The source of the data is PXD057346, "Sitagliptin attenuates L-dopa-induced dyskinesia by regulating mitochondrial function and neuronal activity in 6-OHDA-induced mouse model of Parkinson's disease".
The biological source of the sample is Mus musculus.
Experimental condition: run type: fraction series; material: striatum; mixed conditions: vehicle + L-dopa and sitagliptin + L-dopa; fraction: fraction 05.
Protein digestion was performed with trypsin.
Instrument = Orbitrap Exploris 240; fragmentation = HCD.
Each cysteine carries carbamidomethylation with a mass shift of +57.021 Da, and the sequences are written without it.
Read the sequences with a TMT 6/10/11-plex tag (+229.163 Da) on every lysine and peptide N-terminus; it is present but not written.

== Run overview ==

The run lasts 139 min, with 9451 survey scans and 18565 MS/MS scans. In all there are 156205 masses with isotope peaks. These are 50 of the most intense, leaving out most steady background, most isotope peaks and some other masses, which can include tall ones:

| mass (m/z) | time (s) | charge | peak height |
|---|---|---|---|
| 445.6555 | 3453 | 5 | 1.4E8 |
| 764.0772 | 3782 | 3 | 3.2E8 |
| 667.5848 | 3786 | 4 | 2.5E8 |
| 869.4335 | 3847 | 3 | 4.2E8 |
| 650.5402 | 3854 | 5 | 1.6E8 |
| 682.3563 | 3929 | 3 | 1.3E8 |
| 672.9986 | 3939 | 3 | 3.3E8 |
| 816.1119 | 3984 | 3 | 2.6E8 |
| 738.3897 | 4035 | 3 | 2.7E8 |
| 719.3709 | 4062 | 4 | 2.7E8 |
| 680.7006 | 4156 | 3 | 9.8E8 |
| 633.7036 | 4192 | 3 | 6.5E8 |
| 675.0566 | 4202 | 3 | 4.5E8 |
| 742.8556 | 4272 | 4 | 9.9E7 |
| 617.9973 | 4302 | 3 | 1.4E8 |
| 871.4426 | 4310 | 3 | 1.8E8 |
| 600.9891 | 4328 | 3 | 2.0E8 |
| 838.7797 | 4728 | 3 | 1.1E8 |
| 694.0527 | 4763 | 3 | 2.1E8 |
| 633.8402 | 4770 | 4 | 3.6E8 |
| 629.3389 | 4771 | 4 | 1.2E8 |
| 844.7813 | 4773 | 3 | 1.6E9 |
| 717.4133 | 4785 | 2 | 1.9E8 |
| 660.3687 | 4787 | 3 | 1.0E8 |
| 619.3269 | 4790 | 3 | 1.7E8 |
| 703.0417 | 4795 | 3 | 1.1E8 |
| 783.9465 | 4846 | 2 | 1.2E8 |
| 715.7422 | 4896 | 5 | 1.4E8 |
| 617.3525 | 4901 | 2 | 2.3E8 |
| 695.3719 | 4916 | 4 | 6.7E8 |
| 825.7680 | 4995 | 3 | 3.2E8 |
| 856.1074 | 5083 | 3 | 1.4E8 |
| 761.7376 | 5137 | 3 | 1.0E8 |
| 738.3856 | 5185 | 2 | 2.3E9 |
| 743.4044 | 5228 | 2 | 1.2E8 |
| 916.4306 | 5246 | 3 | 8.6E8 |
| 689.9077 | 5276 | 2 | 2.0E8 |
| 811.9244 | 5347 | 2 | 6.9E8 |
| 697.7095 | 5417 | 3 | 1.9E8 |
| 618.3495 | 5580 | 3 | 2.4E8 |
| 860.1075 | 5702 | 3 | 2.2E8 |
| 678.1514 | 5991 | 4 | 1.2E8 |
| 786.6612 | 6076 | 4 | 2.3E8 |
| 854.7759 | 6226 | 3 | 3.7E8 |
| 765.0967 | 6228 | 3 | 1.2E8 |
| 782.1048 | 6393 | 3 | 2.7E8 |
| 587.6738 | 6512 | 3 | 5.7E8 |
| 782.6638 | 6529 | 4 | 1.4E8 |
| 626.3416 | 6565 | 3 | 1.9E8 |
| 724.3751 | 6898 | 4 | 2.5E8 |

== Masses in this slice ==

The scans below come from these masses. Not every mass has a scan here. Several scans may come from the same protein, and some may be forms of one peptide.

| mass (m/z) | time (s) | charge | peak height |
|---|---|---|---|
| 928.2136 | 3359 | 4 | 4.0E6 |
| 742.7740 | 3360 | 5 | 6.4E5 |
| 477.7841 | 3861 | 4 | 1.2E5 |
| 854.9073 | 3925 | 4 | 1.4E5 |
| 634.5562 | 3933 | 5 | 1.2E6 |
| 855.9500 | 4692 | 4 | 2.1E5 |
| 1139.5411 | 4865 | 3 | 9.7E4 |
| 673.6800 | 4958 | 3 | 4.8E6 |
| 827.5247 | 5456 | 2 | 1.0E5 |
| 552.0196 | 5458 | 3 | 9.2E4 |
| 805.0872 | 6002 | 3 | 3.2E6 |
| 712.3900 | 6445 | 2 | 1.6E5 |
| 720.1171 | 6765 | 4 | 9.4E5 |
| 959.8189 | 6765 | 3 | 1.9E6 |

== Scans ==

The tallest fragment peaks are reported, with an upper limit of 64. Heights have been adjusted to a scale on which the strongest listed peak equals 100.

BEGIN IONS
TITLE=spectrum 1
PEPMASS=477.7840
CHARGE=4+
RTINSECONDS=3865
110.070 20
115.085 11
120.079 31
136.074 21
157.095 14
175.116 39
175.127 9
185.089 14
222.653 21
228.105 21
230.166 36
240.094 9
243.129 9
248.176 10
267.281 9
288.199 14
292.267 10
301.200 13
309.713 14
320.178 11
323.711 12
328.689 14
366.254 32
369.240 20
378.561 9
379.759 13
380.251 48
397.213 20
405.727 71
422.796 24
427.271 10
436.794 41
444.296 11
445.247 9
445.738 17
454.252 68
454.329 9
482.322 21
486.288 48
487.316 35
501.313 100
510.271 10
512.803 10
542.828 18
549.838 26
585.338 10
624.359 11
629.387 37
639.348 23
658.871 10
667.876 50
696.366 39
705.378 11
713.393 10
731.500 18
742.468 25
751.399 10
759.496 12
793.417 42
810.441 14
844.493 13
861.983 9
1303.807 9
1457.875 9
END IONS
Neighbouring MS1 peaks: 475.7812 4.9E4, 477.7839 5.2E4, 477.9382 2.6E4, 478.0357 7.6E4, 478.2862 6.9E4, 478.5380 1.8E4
Rank 1: RLFLLEPPGPDRLR
Probability: 99%
Labelled peaks:
* 501.31 = b6++
* 405.73 = y7++
* 454.25 = y8++
* 380.25 = b4++
* 793.42 = y7-NH3+
* 436.79 = b5++
* 696.37 = y6-NH3+
* 175.12 = y1+
* 629.39 = b3-NH3+
* 230.17 = whole tag
* 120.08 = imm(F)
* 549.84 = b7++
* 742.47 = b4-NH3+
* 639.35 = y5-NH3+
* 222.65 = y3++
* 482.32 = b2-NH3+
* 397.21 = y7-NH3++
* 731.50 = a4+
* 445.74 = y8-NH3++
* 810.44 = y7+
* 288.20 = y2+
* 328.69 = y5++
* 759.50 = b4+
* 323.71 = b3++
* 444.30 = y3+
* 320.18 = y5-NH3++
* 427.27 = y3-NH3+
* 713.39 = y6+
* 243.13 = internal LE
* 445.25 = y8-H2O++

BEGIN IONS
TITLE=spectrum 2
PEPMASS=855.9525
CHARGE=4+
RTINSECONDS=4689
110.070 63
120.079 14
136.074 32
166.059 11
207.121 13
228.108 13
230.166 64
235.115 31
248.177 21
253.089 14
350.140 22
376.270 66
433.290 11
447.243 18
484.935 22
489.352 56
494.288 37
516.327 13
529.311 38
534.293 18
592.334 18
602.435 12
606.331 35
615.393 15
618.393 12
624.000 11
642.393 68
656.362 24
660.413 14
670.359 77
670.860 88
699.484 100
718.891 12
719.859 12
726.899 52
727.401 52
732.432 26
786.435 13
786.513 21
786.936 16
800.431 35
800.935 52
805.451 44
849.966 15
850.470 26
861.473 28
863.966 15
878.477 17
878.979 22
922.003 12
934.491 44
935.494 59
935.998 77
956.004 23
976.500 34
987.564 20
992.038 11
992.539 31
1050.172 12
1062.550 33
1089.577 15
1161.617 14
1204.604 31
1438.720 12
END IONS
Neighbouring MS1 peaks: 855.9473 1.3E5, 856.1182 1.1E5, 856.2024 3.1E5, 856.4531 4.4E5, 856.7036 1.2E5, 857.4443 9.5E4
Rank 1: IIRYPDSHQLFVGNLPHDIDENELK
Probability: 99%
Labelled peaks:
* 670.86 = b9++ M+1
* 670.36 = b9++
* 936.00 = b14++ M+1
* 376.27 = y1+
* 230.17 = whole tag
* 110.07 = imm(H)
* 935.49 = b14++
* 489.35 = y2+
* 727.40 = b10++ M+1
* 726.90 = b10++
* 800.94 = b11++ M+1
* 494.29 = b6++
* 800.43 = b11++
* 606.33 = b8++
* 976.50 = y6+
* 136.07 = imm(Y)
* 235.12 = internal PH
* 1204.60 = y8+
* 861.47 = y5+
* 732.43 = y4+
* 850.47 = b12++ M+1
* 350.14 = internal PHD
* 878.98 = b13++ M+1
* 484.94 = b10+++
* 987.56 = b6+
* 447.24 = b9+++
* 878.48 = b13++
* 849.97 = b12++
* 1089.58 = y7+
* 253.09 = internal HD
* 120.08 = imm(F)
* 207.12 = internal PH-CO
* 1438.72 = y10+
* 719.86 = y10++
* 618.39 = y3+
* 624.00 = b14+++
* 992.04 = b15++

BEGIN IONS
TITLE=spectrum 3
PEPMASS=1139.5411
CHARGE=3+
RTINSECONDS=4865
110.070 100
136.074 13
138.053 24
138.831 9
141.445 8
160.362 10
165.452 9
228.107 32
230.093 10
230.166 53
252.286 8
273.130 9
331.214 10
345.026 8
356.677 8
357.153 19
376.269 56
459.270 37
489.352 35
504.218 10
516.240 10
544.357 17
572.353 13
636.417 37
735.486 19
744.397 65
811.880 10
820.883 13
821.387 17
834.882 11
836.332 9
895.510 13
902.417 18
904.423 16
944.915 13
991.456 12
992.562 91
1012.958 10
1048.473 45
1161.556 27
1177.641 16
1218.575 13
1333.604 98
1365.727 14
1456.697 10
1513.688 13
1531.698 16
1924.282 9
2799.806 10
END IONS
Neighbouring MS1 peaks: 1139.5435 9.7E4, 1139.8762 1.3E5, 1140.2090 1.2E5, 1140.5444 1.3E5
Rank 1: TQLGDCSGIGDPTHYGYSTGQPCVFIK
Probability: 99%
Labelled peaks:
* 110.07 = imm(H)
* 1333.60 = b11+
* 992.56 = y6+
* 744.40 = b5+
* 376.27 = y1+
* 230.17 = whole tag
* 1048.47 = b8+
* 636.42 = y3+
* 459.27 = b2+
* 489.35 = y2+
* 1161.56 = b9+
* 357.15 = internal PCV
* 735.49 = y4+
* 544.36 = a3+
* 904.42 = b6+
* 1177.64 = y8+
* 1531.70 = b13+
* 1365.73 = y10+
* 136.07 = imm(Y)
* 572.35 = b3+
* 944.92 = b16++
* 895.51 = y5+
* 1218.58 = b10+
* 1513.69 = b13-H2O+
* 991.46 = b7+
* 834.88 = b14++
* 331.21 = b1+
* 504.22 = internal PCVF

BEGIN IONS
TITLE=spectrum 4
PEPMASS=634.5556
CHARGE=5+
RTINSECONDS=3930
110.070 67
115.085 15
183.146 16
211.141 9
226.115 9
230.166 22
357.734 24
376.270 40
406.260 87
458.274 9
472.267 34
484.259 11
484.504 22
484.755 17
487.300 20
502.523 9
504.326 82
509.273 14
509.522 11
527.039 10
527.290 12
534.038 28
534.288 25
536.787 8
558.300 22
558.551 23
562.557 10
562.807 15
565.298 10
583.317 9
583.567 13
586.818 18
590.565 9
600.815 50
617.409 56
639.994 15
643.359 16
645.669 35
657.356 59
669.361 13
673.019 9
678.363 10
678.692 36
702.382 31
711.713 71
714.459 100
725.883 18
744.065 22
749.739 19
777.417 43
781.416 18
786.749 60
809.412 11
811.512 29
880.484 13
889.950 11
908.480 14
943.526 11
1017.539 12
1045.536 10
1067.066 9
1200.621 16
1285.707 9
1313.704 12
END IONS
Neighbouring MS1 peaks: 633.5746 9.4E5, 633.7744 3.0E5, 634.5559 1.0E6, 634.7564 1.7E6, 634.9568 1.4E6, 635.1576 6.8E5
Rank 1: IDRLTDEGAIHVNDRVVPQPPLQK
Probability: 99%
Labelled peaks:
* 714.46 = y4+
* 406.26 = y5++
* 504.33 = y2+
* 711.71 = b17+++
* 110.07 = imm(H)
* 786.75 = b19+++
* 657.36 = b10++
* 617.41 = y3+
* 600.82 = b9++
* 376.27 = y1+
* 678.69 = b16+++
* 645.67 = b15+++
* 472.27 = b6++
* 811.51 = y5+
* 357.73 = y4++
* 230.17 = whole tag
* 744.07 = b18+++
* 487.30 = y2-NH3+
* 725.88 = b11++
* 1200.62 = b9+
* 183.15 = internal PL-CO
* 1313.70 = b10+
* 1017.54 = b16++
* 943.53 = b6+
* 484.26 = b11+++
* 889.95 = b14++
* 565.30 = b8++
* 226.12 = internal PQ
* 1067.07 = b17++
* 211.14 = internal PL
* 1285.71 = a10+
* 458.27 = b2+
* 536.79 = b7++

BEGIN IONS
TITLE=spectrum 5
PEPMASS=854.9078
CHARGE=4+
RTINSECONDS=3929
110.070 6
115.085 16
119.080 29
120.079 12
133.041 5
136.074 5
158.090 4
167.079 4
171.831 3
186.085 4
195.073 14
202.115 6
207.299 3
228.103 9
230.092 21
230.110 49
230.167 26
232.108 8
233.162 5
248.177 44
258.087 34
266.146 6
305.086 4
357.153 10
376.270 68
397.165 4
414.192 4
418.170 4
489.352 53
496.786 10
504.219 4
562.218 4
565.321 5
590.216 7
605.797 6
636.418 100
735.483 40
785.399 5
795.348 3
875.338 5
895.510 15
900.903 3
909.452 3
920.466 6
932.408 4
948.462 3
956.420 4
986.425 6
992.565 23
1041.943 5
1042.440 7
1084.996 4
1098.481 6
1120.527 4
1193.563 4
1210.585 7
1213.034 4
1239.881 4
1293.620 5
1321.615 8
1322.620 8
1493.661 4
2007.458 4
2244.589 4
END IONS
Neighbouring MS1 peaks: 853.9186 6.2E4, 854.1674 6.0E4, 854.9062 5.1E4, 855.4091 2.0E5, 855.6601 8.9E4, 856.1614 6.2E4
Same neutral mass as scan 3, at another charge, but 16 min earlier. Shared peaks include scan 3's y1+, y2+, y3+, y4+, y5+ and y6+.
Rank 1: TQLGDCSGIGDPTHYGYSTGQPCVFIK
Probability: 90%
Labelled peaks:
* 636.42 = y3+
* 376.27 = y1+
* 489.35 = y2+
* 735.48 = y4+
* 258.09 = internal PC
* 230.17 = whole tag
* 992.57 = y6+
* 230.09 = internal PC-CO
* 895.51 = y5+
* 120.08 = imm(F)
* 357.15 = internal PCV
* 496.79 = y6++
* 110.07 = imm(H)
* 133.04 = imm(C(cam))
* 136.07 = imm(Y)
* 418.17 = internal CSGI
* 186.09 = internal GQ
* 1213.03 = b21++
* 305.09 = internal CSG
* 504.22 = internal PCVF
* 414.19 = internal QLGD
* 158.09 = internal GQ-CO

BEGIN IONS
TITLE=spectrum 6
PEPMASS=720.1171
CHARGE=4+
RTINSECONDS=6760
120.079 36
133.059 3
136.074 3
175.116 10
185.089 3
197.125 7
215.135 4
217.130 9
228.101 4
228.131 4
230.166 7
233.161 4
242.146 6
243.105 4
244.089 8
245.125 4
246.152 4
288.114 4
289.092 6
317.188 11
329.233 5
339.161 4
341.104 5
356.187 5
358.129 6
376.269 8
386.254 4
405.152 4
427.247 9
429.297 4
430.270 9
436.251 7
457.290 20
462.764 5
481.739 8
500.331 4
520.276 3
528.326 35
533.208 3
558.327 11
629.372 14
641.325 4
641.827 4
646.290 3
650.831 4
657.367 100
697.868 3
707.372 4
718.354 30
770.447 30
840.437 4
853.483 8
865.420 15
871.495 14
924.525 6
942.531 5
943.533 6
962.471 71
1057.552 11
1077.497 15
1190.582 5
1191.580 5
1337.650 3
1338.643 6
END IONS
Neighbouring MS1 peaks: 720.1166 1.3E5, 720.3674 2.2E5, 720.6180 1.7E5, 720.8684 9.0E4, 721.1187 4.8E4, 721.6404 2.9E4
Rank 1: VGAAELTADQNLQFIDPFCQIAAR
Probability: 99%
Labelled peaks:
* 657.37 = b5+
* 962.47 = y8+
* 120.08 = imm(F)
* 528.33 = b4+
* 770.45 = b6+
* 718.35 = y6+
* 457.29 = b3+
* 1077.50 = y9+
* 865.42 = y7+
* 629.37 = a5+
* 871.50 = b7+
* 317.19 = y3+
* 1057.55 = b9+
* 558.33 = y5+
* 175.12 = y1+
* 217.13 = internal PF-CO
* 430.27 = y4+
* 244.09 = internal DQ
* 481.74 = y8++
* 853.48 = b7-H2O+
* 230.17 = whole tag
* 197.13 = internal LT-H2O
* 289.09 = internal CQ
* 242.15 = internal LQ
* 358.13 = internal DQN
* 943.53 = b8+ M+1
* 924.53 = b8-H2O+
* 942.53 = b8+
* 356.19 = internal QNL
* 1191.58 = y10+ M+1
* 1190.58 = y10+
* 329.23 = b1+
* 288.11 = internal TAD
* 386.25 = b2+
* 243.11 = internal QN
* 405.15 = internal PFC
* 500.33 = a4+
* 245.13 = internal PF
* 429.30 = a3+
* 228.13 = internal NL
* 215.14 = internal LT
* 246.15 = y2+
* 533.21 = internal PFCQ
* 1337.65 = y11+
* 646.29 = internal PFCQI

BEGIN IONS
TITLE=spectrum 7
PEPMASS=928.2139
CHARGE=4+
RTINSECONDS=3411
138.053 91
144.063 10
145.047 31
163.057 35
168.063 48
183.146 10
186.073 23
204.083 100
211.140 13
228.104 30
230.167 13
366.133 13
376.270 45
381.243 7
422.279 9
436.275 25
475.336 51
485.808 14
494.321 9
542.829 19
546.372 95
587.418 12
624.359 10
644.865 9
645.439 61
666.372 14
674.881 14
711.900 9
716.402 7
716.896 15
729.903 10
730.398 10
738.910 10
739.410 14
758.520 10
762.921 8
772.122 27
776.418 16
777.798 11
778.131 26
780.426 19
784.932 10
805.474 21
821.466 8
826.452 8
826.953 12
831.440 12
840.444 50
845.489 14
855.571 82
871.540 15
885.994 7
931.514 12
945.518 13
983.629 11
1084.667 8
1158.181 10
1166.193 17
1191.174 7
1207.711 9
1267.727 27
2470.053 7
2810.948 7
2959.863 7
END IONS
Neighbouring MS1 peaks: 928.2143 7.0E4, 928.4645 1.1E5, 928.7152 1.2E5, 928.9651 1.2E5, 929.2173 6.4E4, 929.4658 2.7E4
Rank 1: KFHVNYTQPLVAVK with an N-glycan of about 1378 Da, composition not settled
Probability: 90%
Labelled peaks:
* 204.08 = oxonium HexNAc
* 546.37 = y3+
* 138.05 = oxonium HexNAc fragment
* 855.57 = y6+
* 645.44 = y4+
* 475.34 = y2+
* 168.06 = oxonium HexNAc-2H2O
* 376.27 = y1+
* 1267.73 = Y1++
* 778.13 = Y0+++ M+1
* 436.28 = b3++
* 186.07 = oxonium HexNAc-H2O
* 542.83 = b5++
* 1166.19 = Y0++
* 871.54 = b3+
* 485.81 = b4++
* 666.37 = b7-NH3++
* 674.88 = b7++
* 845.49 = Y1+++
* 739.41 = b8++ M+1
* 211.14 = internal PL
* 366.13 = oxonium HexHexNAc
* 230.17 = whole tag
* 587.42 = b1+
* 777.80 = Y0+++
* 983.63 = y7+
* 730.40 = b8-NH3++
* 624.36 = b6++
* 183.15 = internal PL-CO
* 738.91 = b8++
* 758.52 = y5+
* 144.06 = oxonium HexNAc fragment
* 729.90 = b8-H2O++
* 381.24 = internal PLVA

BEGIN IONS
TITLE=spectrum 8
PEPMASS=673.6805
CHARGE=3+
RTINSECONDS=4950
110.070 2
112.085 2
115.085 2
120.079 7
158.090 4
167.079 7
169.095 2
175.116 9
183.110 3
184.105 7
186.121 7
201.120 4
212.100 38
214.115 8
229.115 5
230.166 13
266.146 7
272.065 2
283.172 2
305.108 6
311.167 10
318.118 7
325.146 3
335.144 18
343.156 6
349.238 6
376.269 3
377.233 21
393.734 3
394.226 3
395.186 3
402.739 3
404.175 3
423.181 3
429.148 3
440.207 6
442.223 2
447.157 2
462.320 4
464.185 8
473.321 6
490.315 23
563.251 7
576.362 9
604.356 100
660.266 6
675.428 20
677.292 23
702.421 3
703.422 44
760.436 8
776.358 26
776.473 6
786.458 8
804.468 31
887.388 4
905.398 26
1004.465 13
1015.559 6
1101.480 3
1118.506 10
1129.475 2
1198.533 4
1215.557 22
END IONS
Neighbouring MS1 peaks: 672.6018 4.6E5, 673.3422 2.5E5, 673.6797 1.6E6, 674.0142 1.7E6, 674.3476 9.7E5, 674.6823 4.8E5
Rank 1: FLNVTPNVEVNVECR
Probability: 99%
Labelled peaks:
* 604.36 = b3+
* 703.42 = b4+
* 212.10 = internal PN
* 804.47 = b5+
* 776.36 = y6+
* 905.40 = y7+
* 677.29 = y5+
* 490.32 = b2+
* 1215.56 = y10+
* 377.23 = b1+
* 675.43 = a4+
* 335.14 = y2+
* 1004.47 = y8+
* 230.17 = whole tag
* 1118.51 = y9+
* 311.17 = internal PNV
* 175.12 = y1+
* 576.36 = a3+
* 214.12 = internal NV
* 786.46 = b5-H2O+
* 464.19 = y3+
* 184.11 = internal PN-CO
* 318.12 = y2-NH3+
* 563.25 = y4+
* 186.12 = internal NV-CO
* 120.08 = imm(F)
* 440.21 = internal PNVE
* 349.24 = a1+
* 776.47 = a5+
* 1015.56 = b7+
* 343.16 = internal NVE
* 660.27 = y5-NH3+
* 229.12 = internal VE
* 201.12 = internal VT
* 462.32 = a2+
* 158.09 = y1-NH3+
* 887.39 = y7-H2O+
* 1198.53 = y10-NH3+
* 1101.48 = y9-NH3+
* 325.15 = internal NVE-H2O
* 183.11 = internal VT-H2O
* 442.22 = internal NVEV
* 447.16 = y3-NH3+
* 112.09 = imm(R-NH3)

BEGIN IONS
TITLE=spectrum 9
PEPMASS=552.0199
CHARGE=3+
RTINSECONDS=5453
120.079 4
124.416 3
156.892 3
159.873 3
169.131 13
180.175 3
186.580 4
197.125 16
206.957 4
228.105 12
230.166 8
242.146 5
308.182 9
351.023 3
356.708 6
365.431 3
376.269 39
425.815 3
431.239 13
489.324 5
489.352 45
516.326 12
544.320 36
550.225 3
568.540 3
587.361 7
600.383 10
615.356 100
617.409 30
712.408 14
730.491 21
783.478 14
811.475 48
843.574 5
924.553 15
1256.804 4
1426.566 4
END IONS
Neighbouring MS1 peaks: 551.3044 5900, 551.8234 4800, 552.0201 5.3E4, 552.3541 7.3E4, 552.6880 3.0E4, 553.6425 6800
Rank 1: SNLAPVILQLK
Probability: 99%
Labelled peaks:
* 615.36 = b4+
* 811.48 = b6+
* 489.35 = y2+
* 376.27 = y1+
* 544.32 = b3+
* 617.41 = y3+
* 730.49 = y4+
* 197.13 = internal PV
* 924.55 = b7+
* 712.41 = b5+
* 783.48 = a6+
* 431.24 = b2+
* 169.13 = internal PV-CO
* 516.33 = a3+
* 600.38 = y3-NH3+
* 230.17 = whole tag
* 587.36 = a4+
* 242.15 = internal LQ
* 843.57 = y5+

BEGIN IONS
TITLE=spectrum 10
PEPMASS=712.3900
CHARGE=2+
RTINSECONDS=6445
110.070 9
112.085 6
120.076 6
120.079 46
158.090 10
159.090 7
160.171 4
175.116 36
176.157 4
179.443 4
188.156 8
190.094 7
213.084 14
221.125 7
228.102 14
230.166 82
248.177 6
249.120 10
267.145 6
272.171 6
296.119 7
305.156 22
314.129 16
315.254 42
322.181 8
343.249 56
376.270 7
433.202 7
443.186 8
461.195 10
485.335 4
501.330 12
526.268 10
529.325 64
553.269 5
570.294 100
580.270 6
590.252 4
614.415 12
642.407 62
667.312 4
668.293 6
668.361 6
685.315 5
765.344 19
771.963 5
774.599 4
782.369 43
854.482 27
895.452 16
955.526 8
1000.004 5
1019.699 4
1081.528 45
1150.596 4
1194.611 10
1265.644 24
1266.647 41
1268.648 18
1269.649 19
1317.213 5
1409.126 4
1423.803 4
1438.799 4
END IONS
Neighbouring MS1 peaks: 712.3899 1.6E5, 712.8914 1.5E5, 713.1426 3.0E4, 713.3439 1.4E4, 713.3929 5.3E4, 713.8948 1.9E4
Rank 1: IWIPDTFFR
Probability: 50%
Lower-ranked matches: LWIPDTFFR - 50%
Leucine and isoleucine cannot be told apart here.
Labelled peaks, assuming the first:
* 570.29 = y4+
* 230.17 = whole tag
* 529.33 = b2+
* 642.41 = b3+
* 343.25 = b1+
* 120.08 = imm(F)
* 1081.53 = y8+
* 782.37 = y6+
* 315.25 = a1+
* 175.12 = y1+
* 854.48 = b5+
* 305.16 = y2-NH3+
* 765.34 = y6-NH3+
* 314.13 = internal PDT
* 895.45 = y7+
* 213.08 = internal PD
* 501.33 = a2+
* 614.42 = a3+
* 461.20 = internal PDTF
* 249.12 = internal TF
* 158.09 = y1-NH3+
* 322.18 = y2+
* 955.53 = b6+
* 296.12 = internal PDT-H2O
* 159.09 = imm(W)
* 221.13 = internal TF-CO
* 112.09 = imm(R-NH3)
* 668.29 = y5-NH3+
* 553.27 = y4-NH3+
* 685.32 = y5+
* 667.31 = y5-H2O+

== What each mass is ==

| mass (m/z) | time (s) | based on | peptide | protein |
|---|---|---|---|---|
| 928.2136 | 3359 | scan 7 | KFHVNYTQPLVAVK, glycosylated (about 1378 Da of glycan, composition uncertain) | Atp1b2 |
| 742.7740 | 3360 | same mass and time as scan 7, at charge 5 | KFHVNYTQPLVAVK, glycosylated (about 1378 Da of glycan, composition uncertain) | Atp1b2 |
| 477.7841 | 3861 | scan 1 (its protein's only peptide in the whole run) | RLFLLEPPGPDRLR | Szt2 (rests on one peptide) |
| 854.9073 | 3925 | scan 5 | TQLGDCSGIGDPTHYGYSTGQPCVFIK | Atp1b2 |
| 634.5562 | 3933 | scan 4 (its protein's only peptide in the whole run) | IDRLTDEGAIHVNDRVVPQPPLQK | Sec24b (rests on one peptide) |
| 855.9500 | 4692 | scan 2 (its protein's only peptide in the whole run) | IIRYPDSHQLFVGNLPHDIDENELK | G3bp2 (rests on one peptide) |
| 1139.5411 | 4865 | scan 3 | TQLGDCSGIGDPTHYGYSTGQPCVFIK | Atp1b2 |
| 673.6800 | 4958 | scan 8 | FLNVTPNVEVNVECR | Atp1b2 |
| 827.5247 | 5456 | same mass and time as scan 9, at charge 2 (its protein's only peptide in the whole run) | SNLAPVILQLK | Dhx35 (rests on one peptide) |
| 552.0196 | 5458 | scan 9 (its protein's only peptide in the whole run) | SNLAPVILQLK | Dhx35 (rests on one peptide) |
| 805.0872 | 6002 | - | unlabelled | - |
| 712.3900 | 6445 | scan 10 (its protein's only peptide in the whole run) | IWIPDTFFR (I or L uncertain) | Gabrg1 (or a close relative) (rests on one peptide) |
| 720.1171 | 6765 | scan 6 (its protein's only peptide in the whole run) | VGAAELTADQNLQFIDPFCQIAAR | Rrp1 (rests on one peptide) |
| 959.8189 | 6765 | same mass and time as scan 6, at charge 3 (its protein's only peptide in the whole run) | VGAAELTADQNLQFIDPFCQIAAR | Rrp1 (rests on one peptide) |

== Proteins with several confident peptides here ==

- Scans 3, 5, 7 and 8: 3 peptides of Sodium/potassium-transporting ATPase subunit beta-2 (Atp1b2, P14231). These scans cover residues 155-181 and 234-262 of its 290 residues.